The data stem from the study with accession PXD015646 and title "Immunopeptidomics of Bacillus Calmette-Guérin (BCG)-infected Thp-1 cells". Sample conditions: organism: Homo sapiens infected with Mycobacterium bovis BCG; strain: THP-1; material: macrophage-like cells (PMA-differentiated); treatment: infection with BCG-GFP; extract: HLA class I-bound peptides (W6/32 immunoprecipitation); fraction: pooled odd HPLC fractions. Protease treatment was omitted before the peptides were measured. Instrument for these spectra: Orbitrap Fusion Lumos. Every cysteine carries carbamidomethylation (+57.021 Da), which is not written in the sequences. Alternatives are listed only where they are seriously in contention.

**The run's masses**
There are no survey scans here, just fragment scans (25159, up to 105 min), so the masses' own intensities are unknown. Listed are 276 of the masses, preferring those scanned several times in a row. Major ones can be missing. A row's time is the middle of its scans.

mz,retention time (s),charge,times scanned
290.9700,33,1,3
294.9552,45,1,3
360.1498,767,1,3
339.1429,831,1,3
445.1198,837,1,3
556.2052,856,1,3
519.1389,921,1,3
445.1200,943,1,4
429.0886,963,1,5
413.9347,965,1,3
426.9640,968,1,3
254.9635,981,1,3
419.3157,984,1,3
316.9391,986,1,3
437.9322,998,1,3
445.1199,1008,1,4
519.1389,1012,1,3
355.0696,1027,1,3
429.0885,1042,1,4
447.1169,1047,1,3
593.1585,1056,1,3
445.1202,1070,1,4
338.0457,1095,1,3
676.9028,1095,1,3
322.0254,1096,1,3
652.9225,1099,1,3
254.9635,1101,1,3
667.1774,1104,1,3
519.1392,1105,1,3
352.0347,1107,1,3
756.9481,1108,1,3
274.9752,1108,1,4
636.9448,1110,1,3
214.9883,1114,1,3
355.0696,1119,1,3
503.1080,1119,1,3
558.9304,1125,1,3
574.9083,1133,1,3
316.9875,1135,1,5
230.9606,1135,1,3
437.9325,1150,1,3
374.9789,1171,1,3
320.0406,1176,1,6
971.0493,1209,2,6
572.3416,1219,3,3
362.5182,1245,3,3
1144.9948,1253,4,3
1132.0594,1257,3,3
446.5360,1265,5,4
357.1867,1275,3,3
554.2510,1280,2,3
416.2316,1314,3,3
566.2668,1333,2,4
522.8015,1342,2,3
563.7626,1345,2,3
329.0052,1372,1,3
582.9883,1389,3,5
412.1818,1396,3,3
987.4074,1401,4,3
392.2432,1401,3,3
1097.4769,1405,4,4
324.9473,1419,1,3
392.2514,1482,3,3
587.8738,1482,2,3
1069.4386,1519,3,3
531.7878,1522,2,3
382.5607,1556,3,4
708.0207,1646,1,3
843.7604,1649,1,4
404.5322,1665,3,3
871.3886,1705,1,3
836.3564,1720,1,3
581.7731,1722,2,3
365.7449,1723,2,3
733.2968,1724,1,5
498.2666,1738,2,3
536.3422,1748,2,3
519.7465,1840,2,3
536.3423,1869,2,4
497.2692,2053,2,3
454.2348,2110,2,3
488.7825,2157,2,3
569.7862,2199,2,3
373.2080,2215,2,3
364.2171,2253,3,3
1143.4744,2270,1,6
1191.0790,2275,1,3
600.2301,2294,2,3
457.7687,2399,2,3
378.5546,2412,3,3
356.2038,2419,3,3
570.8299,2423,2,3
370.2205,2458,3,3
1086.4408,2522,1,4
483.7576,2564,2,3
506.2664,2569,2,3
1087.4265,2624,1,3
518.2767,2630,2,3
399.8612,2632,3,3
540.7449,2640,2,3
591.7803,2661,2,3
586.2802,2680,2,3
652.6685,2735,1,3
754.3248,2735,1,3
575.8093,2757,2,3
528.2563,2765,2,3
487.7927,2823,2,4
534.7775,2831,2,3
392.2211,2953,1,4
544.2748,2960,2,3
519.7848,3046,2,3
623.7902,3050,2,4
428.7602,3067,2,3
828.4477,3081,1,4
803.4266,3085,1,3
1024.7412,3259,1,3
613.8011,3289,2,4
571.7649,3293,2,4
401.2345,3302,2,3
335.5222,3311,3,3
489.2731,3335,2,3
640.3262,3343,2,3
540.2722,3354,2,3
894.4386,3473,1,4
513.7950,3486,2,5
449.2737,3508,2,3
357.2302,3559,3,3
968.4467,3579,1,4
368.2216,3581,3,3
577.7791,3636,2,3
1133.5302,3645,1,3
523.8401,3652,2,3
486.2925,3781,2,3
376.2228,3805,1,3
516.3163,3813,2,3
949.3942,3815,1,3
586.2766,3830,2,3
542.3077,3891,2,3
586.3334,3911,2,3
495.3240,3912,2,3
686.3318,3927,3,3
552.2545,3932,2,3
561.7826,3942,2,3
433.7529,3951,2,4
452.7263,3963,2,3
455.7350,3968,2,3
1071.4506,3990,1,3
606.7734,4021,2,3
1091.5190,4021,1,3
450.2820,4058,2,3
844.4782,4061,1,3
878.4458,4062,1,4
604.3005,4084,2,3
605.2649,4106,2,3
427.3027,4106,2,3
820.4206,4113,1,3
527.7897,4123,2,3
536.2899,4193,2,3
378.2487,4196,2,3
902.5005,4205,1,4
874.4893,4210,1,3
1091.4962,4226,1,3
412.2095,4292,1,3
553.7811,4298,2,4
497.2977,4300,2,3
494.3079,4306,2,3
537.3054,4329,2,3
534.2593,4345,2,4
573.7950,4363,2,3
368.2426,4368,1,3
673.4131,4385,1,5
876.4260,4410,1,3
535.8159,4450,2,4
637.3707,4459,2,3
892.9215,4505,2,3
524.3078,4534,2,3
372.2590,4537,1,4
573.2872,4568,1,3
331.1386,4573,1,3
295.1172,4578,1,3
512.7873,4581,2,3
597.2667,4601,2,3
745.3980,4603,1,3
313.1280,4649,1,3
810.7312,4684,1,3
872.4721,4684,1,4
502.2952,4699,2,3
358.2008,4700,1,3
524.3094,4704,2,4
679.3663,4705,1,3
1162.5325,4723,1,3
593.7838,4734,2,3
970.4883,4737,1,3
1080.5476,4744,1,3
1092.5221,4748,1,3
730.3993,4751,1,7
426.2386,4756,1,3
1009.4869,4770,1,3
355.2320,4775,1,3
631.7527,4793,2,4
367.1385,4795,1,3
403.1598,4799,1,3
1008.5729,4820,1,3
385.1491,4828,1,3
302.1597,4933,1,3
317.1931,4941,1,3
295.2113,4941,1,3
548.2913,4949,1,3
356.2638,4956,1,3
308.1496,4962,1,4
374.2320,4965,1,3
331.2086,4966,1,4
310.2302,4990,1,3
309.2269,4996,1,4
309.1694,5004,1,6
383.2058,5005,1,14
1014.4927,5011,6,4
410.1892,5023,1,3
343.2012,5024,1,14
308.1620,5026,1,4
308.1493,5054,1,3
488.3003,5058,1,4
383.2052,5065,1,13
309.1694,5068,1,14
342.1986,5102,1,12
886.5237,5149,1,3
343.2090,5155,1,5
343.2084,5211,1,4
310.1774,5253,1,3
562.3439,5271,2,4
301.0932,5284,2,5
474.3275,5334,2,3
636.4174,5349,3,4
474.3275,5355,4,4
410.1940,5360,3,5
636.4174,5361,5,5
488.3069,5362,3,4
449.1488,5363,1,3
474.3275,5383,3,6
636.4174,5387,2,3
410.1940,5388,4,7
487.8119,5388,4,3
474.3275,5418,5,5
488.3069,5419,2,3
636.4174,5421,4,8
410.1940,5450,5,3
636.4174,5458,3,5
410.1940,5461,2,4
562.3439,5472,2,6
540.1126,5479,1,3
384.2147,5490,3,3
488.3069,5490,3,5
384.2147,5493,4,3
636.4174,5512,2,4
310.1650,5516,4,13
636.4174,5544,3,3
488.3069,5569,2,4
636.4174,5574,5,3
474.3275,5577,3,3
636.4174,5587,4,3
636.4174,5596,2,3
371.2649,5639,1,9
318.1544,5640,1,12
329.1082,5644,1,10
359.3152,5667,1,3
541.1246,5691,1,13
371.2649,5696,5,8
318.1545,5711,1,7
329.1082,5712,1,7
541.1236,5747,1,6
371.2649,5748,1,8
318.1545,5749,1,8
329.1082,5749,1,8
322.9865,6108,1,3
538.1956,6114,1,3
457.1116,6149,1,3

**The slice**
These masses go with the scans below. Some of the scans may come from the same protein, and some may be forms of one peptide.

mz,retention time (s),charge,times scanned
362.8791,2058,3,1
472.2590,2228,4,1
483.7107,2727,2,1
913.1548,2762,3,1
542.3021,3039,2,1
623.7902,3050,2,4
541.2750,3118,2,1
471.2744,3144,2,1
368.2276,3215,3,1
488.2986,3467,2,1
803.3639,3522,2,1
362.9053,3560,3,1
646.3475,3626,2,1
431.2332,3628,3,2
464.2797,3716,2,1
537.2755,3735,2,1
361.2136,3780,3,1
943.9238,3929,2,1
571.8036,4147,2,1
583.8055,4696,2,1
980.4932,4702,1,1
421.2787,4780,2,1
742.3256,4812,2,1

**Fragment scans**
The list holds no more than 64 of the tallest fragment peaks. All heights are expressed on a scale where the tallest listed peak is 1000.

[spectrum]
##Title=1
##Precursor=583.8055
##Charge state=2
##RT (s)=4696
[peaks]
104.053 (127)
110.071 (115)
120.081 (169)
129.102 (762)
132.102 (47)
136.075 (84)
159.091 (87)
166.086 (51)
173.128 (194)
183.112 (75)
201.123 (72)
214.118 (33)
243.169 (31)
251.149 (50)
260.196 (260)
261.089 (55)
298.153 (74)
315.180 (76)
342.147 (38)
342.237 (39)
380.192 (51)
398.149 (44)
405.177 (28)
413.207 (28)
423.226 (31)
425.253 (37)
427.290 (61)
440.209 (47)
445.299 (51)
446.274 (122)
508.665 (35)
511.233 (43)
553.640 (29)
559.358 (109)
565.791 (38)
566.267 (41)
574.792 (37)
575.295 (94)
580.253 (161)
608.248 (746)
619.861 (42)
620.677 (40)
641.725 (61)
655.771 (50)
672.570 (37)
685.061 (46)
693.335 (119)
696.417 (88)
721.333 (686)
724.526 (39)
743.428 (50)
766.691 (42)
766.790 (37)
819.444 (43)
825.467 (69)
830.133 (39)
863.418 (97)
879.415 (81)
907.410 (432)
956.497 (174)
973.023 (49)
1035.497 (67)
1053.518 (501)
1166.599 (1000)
Shortlist:
* [Gln->pyro-Glu]-QVMEHIWKL (high, 99%)
Source protein: Nuclear receptor subfamily 2 group C member 2 (NR2C2, P49116, Homo sapiens)
What each peak is: {"imm M": 104.05, "imm H": 110.07, "y1": 132.10, "imm W": 159.09, "a2": 183.11, "y2-17": 243.17, "int(HI)": 251.15, "y2": 260.20, "int(ME)": 261.09, "int(WK)": 315.18, "b3": 342.15, "int(EHI)": 380.19, "int(MEH)": 398.15, "y3": 446.27, "int(MEHI)": 511.23, "y4": 559.36, "int(EHIW)": 566.27, "parent-17^2+": 575.30, "a5": 580.25, "b5": 608.25, "a6": 693.34, "y5": 696.42, "b6": 721.33, "y6": 825.47, "a7": 879.42, "b7": 907.41, "y7": 956.50, "b8": 1035.50, "parent": 1166.60}

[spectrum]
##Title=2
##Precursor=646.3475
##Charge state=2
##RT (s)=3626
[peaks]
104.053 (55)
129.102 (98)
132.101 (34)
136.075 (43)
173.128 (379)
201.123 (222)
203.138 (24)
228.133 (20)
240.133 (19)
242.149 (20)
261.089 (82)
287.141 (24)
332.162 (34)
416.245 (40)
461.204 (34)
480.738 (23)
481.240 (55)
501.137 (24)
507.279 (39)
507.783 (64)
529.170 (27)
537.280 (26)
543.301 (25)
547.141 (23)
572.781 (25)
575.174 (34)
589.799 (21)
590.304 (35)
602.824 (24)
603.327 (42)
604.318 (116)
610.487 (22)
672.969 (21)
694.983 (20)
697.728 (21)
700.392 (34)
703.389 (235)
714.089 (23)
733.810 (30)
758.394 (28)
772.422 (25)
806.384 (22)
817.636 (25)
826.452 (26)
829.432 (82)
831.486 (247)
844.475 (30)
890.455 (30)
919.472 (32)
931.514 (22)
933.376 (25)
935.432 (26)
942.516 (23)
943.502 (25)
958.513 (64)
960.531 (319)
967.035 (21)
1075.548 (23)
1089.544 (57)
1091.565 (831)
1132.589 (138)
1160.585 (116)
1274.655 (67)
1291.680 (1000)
Shortlist:
* SLMEKVRNMAL (high, 99%)
Source protein: DENN domain-containing protein 1A (DENND1A, Q8TEH3, Homo sapiens)
What each peak is: {"imm M": 104.05, "y1": 132.10, "a2": 173.13, "b2": 201.12, "y2": 203.14, "int(ME)": 261.09, "b3": 332.16, "y7^2+": 416.25, "b4": 461.20, "y9-18^2+": 537.28, "y10^2+": 602.82, "y5": 604.32, "y6": 703.39, "b7-18": 826.45, "y7": 831.49, "b7": 844.48, "y8-18": 942.52, "y8-17": 943.50, "b8": 958.51, "y8": 960.53, "b9": 1089.54, "y9": 1091.57, "a10": 1132.59, "b10": 1160.59, "parent": 1291.68}

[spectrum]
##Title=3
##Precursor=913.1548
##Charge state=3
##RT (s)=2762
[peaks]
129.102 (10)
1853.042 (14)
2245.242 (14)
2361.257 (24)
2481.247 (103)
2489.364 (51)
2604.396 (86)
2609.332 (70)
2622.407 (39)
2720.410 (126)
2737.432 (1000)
Shortlist:
* KKGNFNYIEFTRILKHGAKDKDD (fairly high, 90%)
Source protein: Myosin regulatory light chain 12A (MYL12A, P19105, Homo sapiens) (or a close relative)
What each peak is: {"b2^2+": 129.10, "b15": 1853.04, "b20": 2361.26, "y21": 2481.25, "b21": 2489.36, "b22": 2604.40, "y22": 2609.33, "parent": 2737.43}

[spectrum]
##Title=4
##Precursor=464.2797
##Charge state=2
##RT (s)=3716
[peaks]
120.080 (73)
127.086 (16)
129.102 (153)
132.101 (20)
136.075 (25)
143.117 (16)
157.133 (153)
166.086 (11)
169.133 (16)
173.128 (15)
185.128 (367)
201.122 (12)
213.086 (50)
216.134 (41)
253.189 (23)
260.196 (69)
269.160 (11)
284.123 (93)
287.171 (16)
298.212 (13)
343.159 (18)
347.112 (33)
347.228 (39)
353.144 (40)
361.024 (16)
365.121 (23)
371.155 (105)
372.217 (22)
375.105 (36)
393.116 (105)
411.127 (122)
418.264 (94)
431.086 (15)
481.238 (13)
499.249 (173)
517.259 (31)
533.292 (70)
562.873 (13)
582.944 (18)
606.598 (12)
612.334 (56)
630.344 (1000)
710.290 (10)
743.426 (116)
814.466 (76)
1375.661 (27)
Shortlist:
* IAIPDASKL (high, 99%)
Source protein: Dynactin subunit 3 (DCTN3, O75935, Homo sapiens)
What each peak is: {"y1": 132.10, "a2": 157.13, "b2": 185.13, "y4-17^2+": 201.12, "int(PD)": 213.09, "int(SK)": 216.13, "y2": 260.20, "int(ASK-18)": 269.16, "int(PDA)": 284.12, "int(ASK)": 287.17, "b3": 298.21, "y3": 347.23, "int(PDAS)": 371.16, "y7^2+": 372.22, "y4": 418.26, "int(PDASK)": 499.25, "y5": 533.29, "y6-18": 612.33, "y6": 630.34, "y7": 743.43, "y8": 814.47}

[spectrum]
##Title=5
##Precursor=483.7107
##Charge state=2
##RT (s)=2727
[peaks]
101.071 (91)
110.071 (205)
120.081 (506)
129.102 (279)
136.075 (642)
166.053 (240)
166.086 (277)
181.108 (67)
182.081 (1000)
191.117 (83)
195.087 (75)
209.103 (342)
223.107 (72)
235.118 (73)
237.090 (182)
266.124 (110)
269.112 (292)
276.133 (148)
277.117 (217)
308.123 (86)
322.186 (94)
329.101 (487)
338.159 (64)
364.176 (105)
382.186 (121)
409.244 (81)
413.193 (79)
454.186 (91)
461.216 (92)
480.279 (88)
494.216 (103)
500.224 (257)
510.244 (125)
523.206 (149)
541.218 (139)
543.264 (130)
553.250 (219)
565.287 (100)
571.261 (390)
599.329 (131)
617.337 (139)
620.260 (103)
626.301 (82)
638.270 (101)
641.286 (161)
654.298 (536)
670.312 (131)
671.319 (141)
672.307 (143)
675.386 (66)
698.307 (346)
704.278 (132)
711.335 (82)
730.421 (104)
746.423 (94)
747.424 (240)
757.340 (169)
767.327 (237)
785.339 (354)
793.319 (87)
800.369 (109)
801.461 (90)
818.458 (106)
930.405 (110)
Shortlist:
* FPHGAMGSY (high, 99%)
Source protein: Homeobox protein Nkx-2.4 (NKX2-4, Q9H2Z4, Homo sapiens)
What each peak is: {"imm H": 110.07, "imm F": 120.08, "imm Y": 136.08, "y1": 182.08, "int(HGA)": 266.12, "y2": 269.11, "y3-18": 308.12, "b3-18": 364.18, "b3": 382.19, "int(PHGAM)": 494.22, "b5": 510.24, "b6": 641.29, "a7": 670.31, "b7": 698.31, "y7-18": 704.28, "a8": 757.34, "b8-18": 767.33, "b8": 785.34}
Probably co-isolated: HAFGSATQF, charge 2, m/z 483.23; its peaks: y1 166.09, b2 209.10, b4 413.19, b5 500.22, b6 571.26, b7 672.31, b8 800.37

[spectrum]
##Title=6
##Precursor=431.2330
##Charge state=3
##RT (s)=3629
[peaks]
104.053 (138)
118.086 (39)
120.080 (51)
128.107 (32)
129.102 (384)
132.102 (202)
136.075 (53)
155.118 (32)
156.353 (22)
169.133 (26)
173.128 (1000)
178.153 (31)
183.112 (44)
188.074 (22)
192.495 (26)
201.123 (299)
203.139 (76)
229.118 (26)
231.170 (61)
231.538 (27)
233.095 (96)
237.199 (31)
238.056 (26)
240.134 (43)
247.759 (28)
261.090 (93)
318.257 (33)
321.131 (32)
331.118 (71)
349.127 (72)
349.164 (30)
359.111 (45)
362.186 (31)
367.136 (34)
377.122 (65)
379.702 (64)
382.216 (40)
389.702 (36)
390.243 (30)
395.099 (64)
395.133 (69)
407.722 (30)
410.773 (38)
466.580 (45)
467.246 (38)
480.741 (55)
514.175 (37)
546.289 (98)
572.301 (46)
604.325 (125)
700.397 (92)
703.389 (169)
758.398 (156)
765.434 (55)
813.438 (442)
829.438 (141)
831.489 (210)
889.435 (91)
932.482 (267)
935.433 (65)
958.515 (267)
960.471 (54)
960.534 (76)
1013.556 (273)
Same neutral mass as scan 2, at another charge and at about the same time. Shared peaks include that scan's b2, b8, y1, y2, y5, y6, y7 and y8.
Shortlist:
* SLMEKVRNMAL (high, 99%)
Source protein: DENN domain-containing protein 1A (DENND1A, Q8TEH3, Homo sapiens)
What each peak is: {"imm M": 104.05, "y1": 132.10, "a2": 173.13, "b2-18": 183.11, "b2": 201.12, "y2": 203.14, "int(ME-28)": 233.10, "int(ME)": 261.09, "y9^2+": 546.29, "y5": 604.33, "y6": 703.39, "y7": 831.49, "b8": 958.52, "y8": 960.53}

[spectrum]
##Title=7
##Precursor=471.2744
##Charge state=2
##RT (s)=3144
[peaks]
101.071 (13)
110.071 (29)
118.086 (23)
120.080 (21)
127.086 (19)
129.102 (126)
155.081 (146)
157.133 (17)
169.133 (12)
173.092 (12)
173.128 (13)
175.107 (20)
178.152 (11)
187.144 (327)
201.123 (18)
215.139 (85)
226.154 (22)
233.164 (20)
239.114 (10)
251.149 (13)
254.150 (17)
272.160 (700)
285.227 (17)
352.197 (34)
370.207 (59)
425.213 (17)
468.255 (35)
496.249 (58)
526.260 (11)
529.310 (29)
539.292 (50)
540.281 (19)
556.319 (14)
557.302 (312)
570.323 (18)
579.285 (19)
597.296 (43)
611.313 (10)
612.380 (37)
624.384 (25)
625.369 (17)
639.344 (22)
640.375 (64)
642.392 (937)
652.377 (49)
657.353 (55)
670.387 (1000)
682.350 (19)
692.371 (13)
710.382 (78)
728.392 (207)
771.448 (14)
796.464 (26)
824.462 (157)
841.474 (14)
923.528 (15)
Shortlist: unidentified
Some peaks fit a peptide that may have been co-isolated: TLASSLHTL, charge 2, m/z 471.77; its peaks: b2 215.14, y3 370.21, y5 570.32, y6 657.35, b7 710.38, y7 728.39, y8 841.47

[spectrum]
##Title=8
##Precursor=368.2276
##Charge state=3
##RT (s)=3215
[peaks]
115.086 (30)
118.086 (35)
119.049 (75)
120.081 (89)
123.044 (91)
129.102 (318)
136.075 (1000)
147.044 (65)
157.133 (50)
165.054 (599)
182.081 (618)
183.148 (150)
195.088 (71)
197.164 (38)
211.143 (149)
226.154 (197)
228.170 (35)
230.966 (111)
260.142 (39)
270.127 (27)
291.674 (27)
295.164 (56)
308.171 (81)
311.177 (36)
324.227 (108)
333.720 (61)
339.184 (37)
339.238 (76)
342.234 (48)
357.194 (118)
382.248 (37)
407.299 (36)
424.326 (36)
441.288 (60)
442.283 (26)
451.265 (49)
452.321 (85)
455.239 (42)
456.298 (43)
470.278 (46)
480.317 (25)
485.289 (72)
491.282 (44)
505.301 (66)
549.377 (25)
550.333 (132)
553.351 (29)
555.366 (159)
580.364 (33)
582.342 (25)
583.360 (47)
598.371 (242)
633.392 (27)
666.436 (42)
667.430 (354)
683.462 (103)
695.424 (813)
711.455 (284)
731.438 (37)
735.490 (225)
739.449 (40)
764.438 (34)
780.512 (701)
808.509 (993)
Shortlist:
* LPKMKPLLY (high, 99%)
Source protein: Beta-galactosidase (GLB1, P16278, Homo sapiens)
What each peak is: {"imm Y": 136.08, "y1": 182.08, "a2": 183.15, "b2": 211.14, "int(PK)": 226.15, "int(KM)": 260.14, "y2": 295.16, "int(PLL)": 324.23, "b3": 339.24, "int(PKM)": 357.19, "a4": 442.28, "int(KPLL)": 452.32, "b4": 470.28, "int(PKMK)": 485.29, "y4": 505.30, "b5-18": 580.36, "int(PKMKP)": 582.34, "b5": 598.37, "y5": 633.39, "a6": 667.43, "b6": 695.42, "y6": 764.44, "a7": 780.51, "b7": 808.51}

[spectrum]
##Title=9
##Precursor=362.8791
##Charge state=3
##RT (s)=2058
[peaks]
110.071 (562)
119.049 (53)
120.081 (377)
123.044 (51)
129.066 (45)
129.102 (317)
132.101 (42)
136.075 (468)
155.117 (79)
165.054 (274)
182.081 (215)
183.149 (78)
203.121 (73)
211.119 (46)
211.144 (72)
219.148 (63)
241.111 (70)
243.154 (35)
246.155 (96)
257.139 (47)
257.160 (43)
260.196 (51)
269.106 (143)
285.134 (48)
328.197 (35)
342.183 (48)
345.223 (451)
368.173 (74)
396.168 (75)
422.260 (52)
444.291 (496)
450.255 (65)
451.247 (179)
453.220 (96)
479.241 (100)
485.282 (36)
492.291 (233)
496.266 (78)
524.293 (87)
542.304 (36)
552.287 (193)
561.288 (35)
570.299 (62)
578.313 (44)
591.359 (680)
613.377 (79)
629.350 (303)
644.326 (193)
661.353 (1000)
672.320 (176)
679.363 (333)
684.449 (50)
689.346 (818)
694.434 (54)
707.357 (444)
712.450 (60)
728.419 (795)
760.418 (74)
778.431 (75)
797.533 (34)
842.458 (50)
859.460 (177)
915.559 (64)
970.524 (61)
Shortlist:
* KVMHFVARV (high, 99%)
Source protein: Melanoma-associated antigen H1 (MAGEH1, Q9H213, Homo sapiens)
What each peak is: {"imm H": 110.07, "imm F": 120.08, "b2-17": 211.14, "y2-17": 257.16, "y3-17": 328.20, "b3-17": 342.18, "y3": 345.22, "int(VMH)": 368.17, "y4": 444.29, "b4-17": 479.24, "b4": 496.27, "y5": 591.36, "y6": 728.42, "y7": 859.46}

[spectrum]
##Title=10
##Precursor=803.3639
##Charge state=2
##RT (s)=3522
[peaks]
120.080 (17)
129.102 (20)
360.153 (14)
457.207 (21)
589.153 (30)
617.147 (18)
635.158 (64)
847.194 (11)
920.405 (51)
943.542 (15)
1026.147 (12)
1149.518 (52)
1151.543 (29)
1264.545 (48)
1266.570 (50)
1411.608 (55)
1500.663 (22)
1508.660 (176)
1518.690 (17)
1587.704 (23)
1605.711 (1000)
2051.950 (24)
Shortlist:
* PPFDTQPRPDDSFS (high, 99%)
Source protein: Protein Aster-A (GRAMD1A, Q96CP6, Homo sapiens)
What each peak is: {"imm F": 120.08, "int(PFD)": 360.15, "b4": 457.21, "y8": 920.41, "y10": 1149.52, "b10": 1151.54, "y11": 1264.55, "b11": 1266.57, "y12": 1411.61, "b13": 1500.66, "y13": 1508.66, "parent": 1605.71}

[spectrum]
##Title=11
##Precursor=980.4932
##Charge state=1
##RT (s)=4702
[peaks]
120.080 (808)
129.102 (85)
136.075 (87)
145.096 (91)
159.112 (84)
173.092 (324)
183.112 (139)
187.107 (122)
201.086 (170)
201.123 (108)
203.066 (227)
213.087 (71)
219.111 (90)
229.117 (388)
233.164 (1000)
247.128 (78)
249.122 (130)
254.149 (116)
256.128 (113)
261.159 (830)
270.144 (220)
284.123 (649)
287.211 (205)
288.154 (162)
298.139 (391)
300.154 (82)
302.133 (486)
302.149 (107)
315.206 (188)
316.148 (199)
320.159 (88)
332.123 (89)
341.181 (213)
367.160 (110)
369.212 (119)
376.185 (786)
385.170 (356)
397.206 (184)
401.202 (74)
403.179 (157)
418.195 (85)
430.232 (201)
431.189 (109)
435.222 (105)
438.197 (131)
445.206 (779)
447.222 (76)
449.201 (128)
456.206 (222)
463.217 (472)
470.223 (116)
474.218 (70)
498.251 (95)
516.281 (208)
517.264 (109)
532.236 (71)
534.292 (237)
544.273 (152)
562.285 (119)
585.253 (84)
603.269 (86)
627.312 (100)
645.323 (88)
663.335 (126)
Shortlist:
* FLDSVTAEV (high, 99%)
Source protein: Beta-mannosidase (MANBA, O00462, Homo sapiens)
What each peak is: {"imm F": 120.08, "y2-18": 229.12, "a2": 233.16, "y2": 247.13, "b2": 261.16, "int(SVT-18)": 270.14, "int(DSV-18)": 284.12, "int(SVT)": 288.15, "int(LDS-18)": 298.14, "y3-18": 300.15, "int(DSV)": 302.13, "int(LDS)": 316.15, "b3": 376.19, "y4-18": 401.20, "int(DSVT)": 403.18, "a4": 435.22, "b4-18": 445.21, "b4": 463.22, "a5": 534.29, "b5-18": 544.27, "b5": 562.29, "b6-18": 645.32, "b6": 663.34}

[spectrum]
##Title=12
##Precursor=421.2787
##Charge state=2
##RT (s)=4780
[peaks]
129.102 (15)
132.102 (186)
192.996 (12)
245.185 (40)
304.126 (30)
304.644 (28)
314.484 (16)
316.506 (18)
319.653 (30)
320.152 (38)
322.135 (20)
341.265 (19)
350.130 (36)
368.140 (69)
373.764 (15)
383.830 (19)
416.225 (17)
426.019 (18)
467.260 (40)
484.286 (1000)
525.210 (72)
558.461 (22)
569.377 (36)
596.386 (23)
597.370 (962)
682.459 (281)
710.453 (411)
Shortlist: unassigned

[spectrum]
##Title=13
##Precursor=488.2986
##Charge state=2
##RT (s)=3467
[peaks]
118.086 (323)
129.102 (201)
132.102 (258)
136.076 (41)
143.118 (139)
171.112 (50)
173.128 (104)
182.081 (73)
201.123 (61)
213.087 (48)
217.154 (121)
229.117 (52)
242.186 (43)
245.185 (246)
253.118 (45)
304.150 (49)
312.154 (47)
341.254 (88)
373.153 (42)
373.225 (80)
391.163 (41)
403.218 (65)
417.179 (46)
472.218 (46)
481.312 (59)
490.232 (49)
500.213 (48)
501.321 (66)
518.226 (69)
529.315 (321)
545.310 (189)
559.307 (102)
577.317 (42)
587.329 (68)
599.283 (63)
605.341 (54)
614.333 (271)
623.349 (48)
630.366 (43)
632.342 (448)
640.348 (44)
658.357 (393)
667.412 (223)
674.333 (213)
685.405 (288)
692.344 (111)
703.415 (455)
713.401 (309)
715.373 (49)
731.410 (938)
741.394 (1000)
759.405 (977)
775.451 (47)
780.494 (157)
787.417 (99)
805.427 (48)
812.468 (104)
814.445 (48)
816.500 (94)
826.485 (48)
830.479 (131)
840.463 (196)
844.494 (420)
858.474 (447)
Shortlist:
* KLVGM[Oxidation]SVLL (high, 98%)
Source protein: Vacuolar protein-sorting-associated protein 36 (VPS36, Q86VN1, Homo sapiens)
What each peak is: {"y1": 132.10, "b2": 242.19, "y2": 245.19, "b3": 341.25, "int(VGM[Oxidation]S)": 391.16, "b5-64": 481.31, "b5": 545.31, "b6-18": 614.33, "b6": 632.34, "b7-64": 667.41, "a7": 703.42, "b7-18": 713.40, "b7": 731.41, "b8-64": 780.49, "a8": 816.50, "b8-18": 826.49, "b8": 844.49}

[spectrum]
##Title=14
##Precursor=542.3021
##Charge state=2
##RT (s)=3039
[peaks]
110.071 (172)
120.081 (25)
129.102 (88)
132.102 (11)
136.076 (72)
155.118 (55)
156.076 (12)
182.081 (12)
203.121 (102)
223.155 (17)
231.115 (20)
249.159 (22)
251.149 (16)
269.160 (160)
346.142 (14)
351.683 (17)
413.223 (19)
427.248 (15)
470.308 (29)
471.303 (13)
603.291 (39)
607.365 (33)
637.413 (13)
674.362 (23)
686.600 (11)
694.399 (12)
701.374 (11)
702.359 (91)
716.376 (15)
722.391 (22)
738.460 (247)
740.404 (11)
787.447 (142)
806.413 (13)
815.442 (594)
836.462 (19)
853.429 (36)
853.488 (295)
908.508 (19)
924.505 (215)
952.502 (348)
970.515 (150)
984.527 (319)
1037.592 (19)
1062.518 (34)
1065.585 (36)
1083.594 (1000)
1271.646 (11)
Shortlist:
* VMDTRVIHI (high, 99%)
Source protein: Cyclic AMP-dependent transcription factor ATF-6 beta (ATF6B, Q99941, Homo sapiens)
What each peak is: {"imm H": 110.07, "y1": 132.10, "a2": 203.12, "b2": 231.12, "y2-18": 251.15, "y2": 269.16, "b3": 346.14, "b6^2+": 351.68, "y7^2+": 427.25, "int(TRVI)": 470.31, "b5": 603.29, "y5": 637.41, "a6": 674.36, "b6": 702.36, "y6": 738.46, "a7": 787.45, "b7": 815.44, "y7-17": 836.46, "y7": 853.49, "a8": 924.51, "b8": 952.50, "y8": 984.53, "parent": 1083.59}

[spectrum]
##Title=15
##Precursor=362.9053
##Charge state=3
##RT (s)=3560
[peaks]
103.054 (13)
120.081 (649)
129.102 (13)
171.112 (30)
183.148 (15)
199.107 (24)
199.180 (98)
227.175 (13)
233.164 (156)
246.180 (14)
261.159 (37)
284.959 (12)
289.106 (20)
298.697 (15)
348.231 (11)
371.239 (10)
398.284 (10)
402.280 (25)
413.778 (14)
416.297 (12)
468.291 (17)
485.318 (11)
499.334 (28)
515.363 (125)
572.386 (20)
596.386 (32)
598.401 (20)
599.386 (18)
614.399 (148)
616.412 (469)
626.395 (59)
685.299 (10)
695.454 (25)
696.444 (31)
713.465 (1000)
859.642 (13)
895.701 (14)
Shortlist:
* FLLPTLRKV (high, 99%)
Source protein: Leucine-rich repeat and WD repeat-containing protein 1 (LRWD1, Q9UFC0, Homo sapiens)
What each peak is: {"imm F": 120.08, "int(PT-28)": 171.11, "int(PT)": 199.11, "int(LL-28)": 199.18, "int(LL)": 227.18, "a2": 233.16, "y2": 246.18, "b2": 261.16, "y6-18^2+": 348.23, "int(TLR)": 371.24, "int(LRK)": 398.28, "y3": 402.28, "y7^2+": 413.78, "int(PTLR)": 468.29, "b8^2+": 485.32, "int(TLRK)": 499.33, "y4": 515.36, "int(PTLRK)": 596.39, "y5-18": 598.40, "y5-17": 599.39, "y5": 616.41, "y6-18": 695.45, "y6-17": 696.44, "y6": 713.47}

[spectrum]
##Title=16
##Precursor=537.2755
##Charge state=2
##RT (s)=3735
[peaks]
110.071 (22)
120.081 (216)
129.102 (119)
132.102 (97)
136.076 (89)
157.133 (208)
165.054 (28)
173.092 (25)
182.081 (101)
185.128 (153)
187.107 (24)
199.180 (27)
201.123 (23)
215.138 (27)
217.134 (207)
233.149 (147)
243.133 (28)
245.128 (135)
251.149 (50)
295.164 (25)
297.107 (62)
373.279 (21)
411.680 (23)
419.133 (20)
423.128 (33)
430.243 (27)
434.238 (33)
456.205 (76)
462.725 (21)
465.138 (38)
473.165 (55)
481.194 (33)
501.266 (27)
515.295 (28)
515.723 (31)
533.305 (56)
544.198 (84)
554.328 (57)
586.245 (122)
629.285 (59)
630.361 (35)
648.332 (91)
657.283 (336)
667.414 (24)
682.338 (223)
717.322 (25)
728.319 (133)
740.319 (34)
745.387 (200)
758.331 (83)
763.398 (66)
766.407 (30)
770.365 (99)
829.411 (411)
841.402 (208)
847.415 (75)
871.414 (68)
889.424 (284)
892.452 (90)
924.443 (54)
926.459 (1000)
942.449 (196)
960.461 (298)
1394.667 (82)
Shortlist: no confident match

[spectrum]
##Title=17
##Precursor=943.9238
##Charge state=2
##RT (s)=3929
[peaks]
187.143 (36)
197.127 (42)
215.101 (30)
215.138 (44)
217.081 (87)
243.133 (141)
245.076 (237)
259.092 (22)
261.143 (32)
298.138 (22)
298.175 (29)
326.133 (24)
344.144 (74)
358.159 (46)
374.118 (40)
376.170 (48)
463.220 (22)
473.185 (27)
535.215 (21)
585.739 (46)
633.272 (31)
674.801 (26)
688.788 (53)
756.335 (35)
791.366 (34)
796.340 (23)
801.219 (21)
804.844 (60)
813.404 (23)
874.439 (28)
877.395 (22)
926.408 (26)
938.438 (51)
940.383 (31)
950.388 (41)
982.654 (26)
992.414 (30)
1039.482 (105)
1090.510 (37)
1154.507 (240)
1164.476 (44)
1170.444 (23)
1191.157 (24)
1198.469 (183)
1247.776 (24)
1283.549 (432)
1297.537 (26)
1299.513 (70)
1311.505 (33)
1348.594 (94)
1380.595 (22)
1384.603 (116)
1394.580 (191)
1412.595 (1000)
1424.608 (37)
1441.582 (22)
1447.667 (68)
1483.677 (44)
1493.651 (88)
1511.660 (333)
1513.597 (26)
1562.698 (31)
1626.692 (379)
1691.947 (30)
Shortlist:
* LTTM[Oxidation]GDRFTDEEVDEL (high, 99%)
Source protein: Myosin regulatory light chain 12A (MYL12A, P19105, Homo sapiens) (or a close relative)
What each peak is: {"a2": 187.14, "b2-18": 197.13, "int(VD)": 215.10, "b2": 215.14, "int(TD)": 217.08, "y2-18": 243.13, "int(DE)": 245.08, "int(EE)": 259.09, "y2": 261.14, "b3-18": 298.18, "int(EVD-18)": 326.13, "int(EVD)": 344.14, "y3-18": 358.16, "int(DEE)": 374.12, "y3": 376.17, "b4": 463.22, "int(DEEV)": 473.19, "b11-18^2+": 633.27, "b13^2+": 756.34, "b7": 791.37, "b14-18^2+": 804.84, "b8-64": 874.44, "b8": 938.44, "b9": 1039.48, "b10-64": 1090.51, "b10": 1154.51, "b11": 1283.55, "b12-64": 1348.59, "a12": 1384.60, "b12-18": 1394.58, "b12": 1412.60, "y12": 1424.61, "b13-64": 1447.67, "b13-18": 1493.65, "b13": 1511.66, "b14-64": 1562.70, "b14": 1626.69}

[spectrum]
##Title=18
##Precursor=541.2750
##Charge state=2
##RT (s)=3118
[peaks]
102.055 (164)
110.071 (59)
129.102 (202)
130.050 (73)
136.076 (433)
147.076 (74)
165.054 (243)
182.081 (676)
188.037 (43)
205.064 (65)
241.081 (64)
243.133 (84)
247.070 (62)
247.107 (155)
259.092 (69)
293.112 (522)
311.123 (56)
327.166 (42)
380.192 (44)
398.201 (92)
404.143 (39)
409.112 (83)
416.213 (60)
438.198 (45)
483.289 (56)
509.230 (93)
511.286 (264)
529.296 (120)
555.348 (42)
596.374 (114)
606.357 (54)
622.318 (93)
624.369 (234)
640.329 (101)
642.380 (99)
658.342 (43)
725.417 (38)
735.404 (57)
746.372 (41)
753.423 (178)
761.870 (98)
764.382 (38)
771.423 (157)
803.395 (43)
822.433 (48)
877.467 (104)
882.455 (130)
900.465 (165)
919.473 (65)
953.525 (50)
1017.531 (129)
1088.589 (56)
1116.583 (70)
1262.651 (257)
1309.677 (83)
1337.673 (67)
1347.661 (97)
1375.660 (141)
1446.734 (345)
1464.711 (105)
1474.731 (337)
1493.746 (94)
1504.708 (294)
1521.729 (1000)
Shortlist:
* ESKALLEEY (high, 99%)
Source protein: Dynactin subunit 3 (DCTN3, O75935, Homo sapiens)
What each peak is: {"a1": 102.06, "imm Y": 136.08, "y1": 182.08, "y2-18": 293.11, "y2": 311.12, "b3-18": 327.17, "b4-18": 398.20, "b4": 416.21, "b5-18": 511.29, "b5": 529.30, "b6-18": 624.37, "b6": 642.38, "b7": 771.42, "b8-18": 882.46, "b8": 900.47}

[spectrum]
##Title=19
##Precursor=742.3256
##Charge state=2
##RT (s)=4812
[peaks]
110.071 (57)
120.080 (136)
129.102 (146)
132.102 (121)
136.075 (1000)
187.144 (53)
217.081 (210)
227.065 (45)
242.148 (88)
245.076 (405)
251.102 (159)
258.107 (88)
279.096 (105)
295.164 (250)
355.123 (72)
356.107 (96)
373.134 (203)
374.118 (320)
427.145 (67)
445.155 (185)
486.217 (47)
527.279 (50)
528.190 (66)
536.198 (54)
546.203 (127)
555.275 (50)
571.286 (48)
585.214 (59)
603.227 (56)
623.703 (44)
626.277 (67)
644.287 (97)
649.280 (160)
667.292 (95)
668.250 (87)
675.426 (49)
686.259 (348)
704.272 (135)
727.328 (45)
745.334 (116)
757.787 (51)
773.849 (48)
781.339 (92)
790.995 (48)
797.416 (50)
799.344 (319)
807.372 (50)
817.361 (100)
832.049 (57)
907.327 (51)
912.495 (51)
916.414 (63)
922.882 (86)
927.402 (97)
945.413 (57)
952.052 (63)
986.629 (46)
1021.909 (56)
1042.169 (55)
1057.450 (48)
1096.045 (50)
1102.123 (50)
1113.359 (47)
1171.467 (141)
Shortlist:
* DEEATGTIQEDYL (high, 99%)
Source protein: Myosin regulatory light chain 12A (MYL12A, P19105, Homo sapiens) (or a close relative)
What each peak is: {"y1": 132.10, "imm Y": 136.08, "a2": 217.08, "b2-18": 227.07, "int(IQ)": 242.15, "b2": 245.08, "int(DY-28)": 251.10, "int(QE)": 258.11, "int(DY)": 279.10, "y2": 295.16, "int(QED-18)": 355.12, "b3-18": 356.11, "int(QED)": 373.13, "b3": 374.12, "b4-18": 427.15, "b4": 445.16, "int(IQED)": 486.22, "b5-18": 528.19, "int(QEDY)": 536.20, "b5": 546.20, "b6-18": 585.21, "b6": 603.23, "y5-18": 649.28, "y5": 667.29, "b7-18": 686.26, "b7": 704.27, "b8-18": 799.34, "b8": 817.36, "b9-18": 927.40, "b9": 945.41, "b11-18": 1171.47}

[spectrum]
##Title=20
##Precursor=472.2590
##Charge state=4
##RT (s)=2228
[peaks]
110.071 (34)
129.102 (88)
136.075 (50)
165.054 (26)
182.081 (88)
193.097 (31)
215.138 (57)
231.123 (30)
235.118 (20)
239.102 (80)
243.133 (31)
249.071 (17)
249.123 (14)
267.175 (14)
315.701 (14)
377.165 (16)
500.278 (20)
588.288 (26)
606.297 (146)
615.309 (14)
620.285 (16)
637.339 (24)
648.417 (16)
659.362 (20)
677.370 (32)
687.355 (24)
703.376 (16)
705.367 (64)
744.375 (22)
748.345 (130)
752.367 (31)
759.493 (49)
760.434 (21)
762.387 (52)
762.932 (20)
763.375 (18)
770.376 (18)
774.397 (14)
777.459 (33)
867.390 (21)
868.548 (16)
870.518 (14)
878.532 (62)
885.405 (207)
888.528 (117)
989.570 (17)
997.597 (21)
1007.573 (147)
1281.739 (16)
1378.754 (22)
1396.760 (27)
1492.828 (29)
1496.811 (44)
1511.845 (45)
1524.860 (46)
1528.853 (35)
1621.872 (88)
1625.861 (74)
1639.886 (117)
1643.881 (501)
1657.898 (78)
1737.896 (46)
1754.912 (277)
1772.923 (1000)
Shortlist:
* IEFTRILKHGAKDKDD (high, 99%)
Source protein: Myosin regulatory light chain 12A (MYL12A, P19105, Homo sapiens) (or a close relative)
What each peak is: {"imm H": 110.07, "a2": 215.14, "b2": 243.13, "y2": 249.07, "int(FT)": 249.12, "y3": 377.17, "y5": 620.29, "y7": 748.35, "b6": 760.43, "y8-18": 867.39, "y8": 885.41, "b13-17": 1492.83, "y13": 1496.81, "y14-18": 1625.86, "y14": 1643.88, "y15-18": 1754.91, "y15": 1772.92}

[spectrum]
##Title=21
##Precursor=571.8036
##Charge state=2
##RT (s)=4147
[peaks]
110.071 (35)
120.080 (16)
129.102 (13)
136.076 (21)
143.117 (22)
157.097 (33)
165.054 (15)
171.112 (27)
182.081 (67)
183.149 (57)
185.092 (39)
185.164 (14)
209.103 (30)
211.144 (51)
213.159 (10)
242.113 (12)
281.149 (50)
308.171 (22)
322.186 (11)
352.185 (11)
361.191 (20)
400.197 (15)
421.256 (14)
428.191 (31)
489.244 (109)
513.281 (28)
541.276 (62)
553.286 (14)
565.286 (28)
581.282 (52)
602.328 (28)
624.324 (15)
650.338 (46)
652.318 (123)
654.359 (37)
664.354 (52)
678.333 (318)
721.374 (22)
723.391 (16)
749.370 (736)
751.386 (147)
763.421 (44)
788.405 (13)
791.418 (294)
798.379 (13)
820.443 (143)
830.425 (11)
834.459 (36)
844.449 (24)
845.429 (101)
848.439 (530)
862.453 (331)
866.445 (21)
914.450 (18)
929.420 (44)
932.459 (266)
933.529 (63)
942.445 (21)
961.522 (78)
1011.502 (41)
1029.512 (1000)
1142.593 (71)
Shortlist:
* IPSGWIHAVY (high, 99%)
Source protein: Lysine-specific demethylase 2B (KDM2B, Q8NHM5, Homo sapiens) (or a close relative)
What each peak is: {"imm H": 110.07, "imm Y": 136.08, "int(AV-28)": 143.12, "int(PS-28)": 157.10, "int(AV)": 171.11, "y1": 182.08, "a2": 183.15, "int(PS)": 185.09, "int(HA)": 209.10, "b2": 211.14, "int(PSG)": 242.11, "y2": 281.15, "int(HAV)": 308.17, "int(IHA)": 322.19, "y3": 352.19, "int(IHAV)": 421.26, "int(PSGW)": 428.19, "y4": 489.24, "a5": 513.28, "b5": 541.28, "y5": 602.33, "b6": 654.36, "int(PSGWIH)": 678.33, "a7": 763.42, "y6": 788.41, "b7": 791.42, "a8": 834.46, "b8-18": 844.45, "y7": 845.43, "b8": 862.45, "y8-18": 914.45, "y8": 932.46, "a9": 933.53, "b9": 961.52, "y9-18": 1011.50, "y9": 1029.51, "parent": 1142.59}

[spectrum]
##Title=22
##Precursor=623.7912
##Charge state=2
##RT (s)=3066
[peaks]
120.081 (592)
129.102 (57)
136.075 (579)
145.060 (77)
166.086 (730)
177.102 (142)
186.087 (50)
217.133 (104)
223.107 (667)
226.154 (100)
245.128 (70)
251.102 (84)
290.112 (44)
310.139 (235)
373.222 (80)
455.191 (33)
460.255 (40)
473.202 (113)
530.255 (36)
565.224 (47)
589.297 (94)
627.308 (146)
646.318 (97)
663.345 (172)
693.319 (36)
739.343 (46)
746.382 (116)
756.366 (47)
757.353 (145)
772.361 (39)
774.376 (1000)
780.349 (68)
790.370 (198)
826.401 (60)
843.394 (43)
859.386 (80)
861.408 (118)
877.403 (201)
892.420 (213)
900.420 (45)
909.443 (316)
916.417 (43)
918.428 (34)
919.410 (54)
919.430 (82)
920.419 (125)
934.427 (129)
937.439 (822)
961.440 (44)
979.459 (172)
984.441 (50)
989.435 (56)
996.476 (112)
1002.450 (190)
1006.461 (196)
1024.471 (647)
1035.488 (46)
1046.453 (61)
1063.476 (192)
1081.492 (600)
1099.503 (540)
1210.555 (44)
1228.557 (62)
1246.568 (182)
Shortlist:
* FPKSEGQYSGF (high, 99%)
Source protein: P2X purinoceptor 7 (P2RX7, Q99572, Homo sapiens)
What each peak is: {"imm F": 120.08, "imm Y": 136.08, "int(SG)": 145.06, "y1": 166.09, "int(GQ)": 186.09, "a2": 217.13, "y2": 223.11, "int(PK)": 226.15, "b2": 245.13, "int(YS)": 251.10, "y3": 310.14, "b3": 373.22, "y4-18": 455.19, "b4": 460.26, "y4": 473.20, "b5": 589.30, "int(PKSEGQ)": 627.31, "b6": 646.32, "a7": 746.38, "b7-18": 756.37, "b7-17": 757.35, "b7": 774.38, "a8": 909.44, "b8-18": 919.43, "b8-17": 920.42, "b8": 937.44, "y9-18": 984.44, "a9": 996.48, "y9": 1002.45, "b9-18": 1006.46, "b9": 1024.47, "b10-18": 1063.48, "b10": 1081.49, "y10": 1099.50, "parent": 1246.57}

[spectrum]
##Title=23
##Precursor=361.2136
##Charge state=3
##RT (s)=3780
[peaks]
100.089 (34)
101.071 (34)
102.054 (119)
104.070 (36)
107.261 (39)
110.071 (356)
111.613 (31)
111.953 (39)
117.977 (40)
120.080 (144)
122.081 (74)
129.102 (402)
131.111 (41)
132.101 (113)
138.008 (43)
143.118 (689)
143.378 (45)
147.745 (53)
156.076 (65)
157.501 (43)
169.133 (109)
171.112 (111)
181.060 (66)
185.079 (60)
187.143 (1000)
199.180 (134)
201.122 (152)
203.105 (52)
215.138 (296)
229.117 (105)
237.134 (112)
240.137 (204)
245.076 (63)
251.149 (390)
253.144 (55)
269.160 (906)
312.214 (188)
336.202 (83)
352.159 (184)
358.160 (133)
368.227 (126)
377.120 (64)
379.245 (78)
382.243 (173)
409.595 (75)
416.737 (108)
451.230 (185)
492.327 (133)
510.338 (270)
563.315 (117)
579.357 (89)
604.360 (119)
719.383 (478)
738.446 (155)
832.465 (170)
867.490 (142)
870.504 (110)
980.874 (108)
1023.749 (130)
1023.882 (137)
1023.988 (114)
Shortlist:
* TLEDLKLHL (low, 60%)
* TLEDLKIHL (very low, 35%)
Source protein: V-type proton ATPase subunit d 1 (ATP6V0D1, P61421, Homo sapiens) (or a close relative)
What each peak is, taking the likeliest candidate: {"imm E": 102.05, "imm H": 110.07, "y1": 132.10, "a2": 187.14, "b2": 215.14, "y2-18": 251.15, "y2": 269.16, "y5^2+": 312.21, "int(LED)": 358.16, "int(KLH)": 379.25, "y3": 382.24, "y4-18": 492.33, "y4": 510.34, "y6": 738.45, "y7": 867.49}

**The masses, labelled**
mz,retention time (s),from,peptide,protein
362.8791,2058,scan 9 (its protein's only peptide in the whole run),KVMHFVARV,MAGEH1 (rests on one peptide)
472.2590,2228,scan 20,IEFTRILKHGAKDKDD,MYL12A (or a close relative)
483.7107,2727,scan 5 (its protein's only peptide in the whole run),FPHGAMGSY,NKX2-4 (rests on one peptide)
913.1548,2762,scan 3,KKGNFNYIEFTRILKHGAKDKDD,MYL12A (or a close relative)
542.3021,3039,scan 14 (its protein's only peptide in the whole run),VMDTRVIHI,ATF6B (rests on one peptide)
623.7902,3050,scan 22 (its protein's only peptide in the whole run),FPKSEGQYSGF,P2RX7 (rests on one peptide)
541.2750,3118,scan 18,ESKALLEEY,DCTN3
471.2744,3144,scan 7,unknown,-
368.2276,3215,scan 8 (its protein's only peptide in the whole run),LPKMKPLLY,GLB1 (rests on one peptide)
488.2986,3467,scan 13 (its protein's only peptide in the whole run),KLVGM[Oxidation]SVLL,VPS36 (rests on one peptide)
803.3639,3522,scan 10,PPFDTQPRPDDSFS,GRAMD1A
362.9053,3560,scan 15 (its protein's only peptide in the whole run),FLLPTLRKV,LRWD1 (rests on one peptide)
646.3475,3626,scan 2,SLMEKVRNMAL,DENND1A
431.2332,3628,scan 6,SLMEKVRNMAL,DENND1A
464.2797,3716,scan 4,IAIPDASKL,DCTN3
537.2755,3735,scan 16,unknown,-
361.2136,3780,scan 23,TLEDLKLHL (I or L uncertain),ATP6V0D1 (or a close relative)
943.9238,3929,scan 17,LTTM[Oxidation]GDRFTDEEVDEL,MYL12A (or a close relative)
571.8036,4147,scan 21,IPSGWIHAVY,KDM2B (or a close relative)
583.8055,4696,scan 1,[Gln->pyro-Glu]-QVMEHIWKL,NR2C2
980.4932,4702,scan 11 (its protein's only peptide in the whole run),FLDSVTAEV,MANBA (rests on one peptide)
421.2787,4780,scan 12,unknown,-
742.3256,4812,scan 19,DEEATGTIQEDYL,MYL12A (or a close relative)

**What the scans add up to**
- Scans 3, 17, 19 and 20: 4 peptides of Myosin regulatory light chain 12A (MYL12A, P19105, Homo sapiens). These scans cover residues 110-122, 126-141 and 149-171 of its 171 residues. Each could also come from a close relative.
- Scans 4 and 18: 2 peptides of Dynactin subunit 3 (DCTN3, O75935, Homo sapiens). These scans cover residues 76-84 and 146-154 of its 186 residues.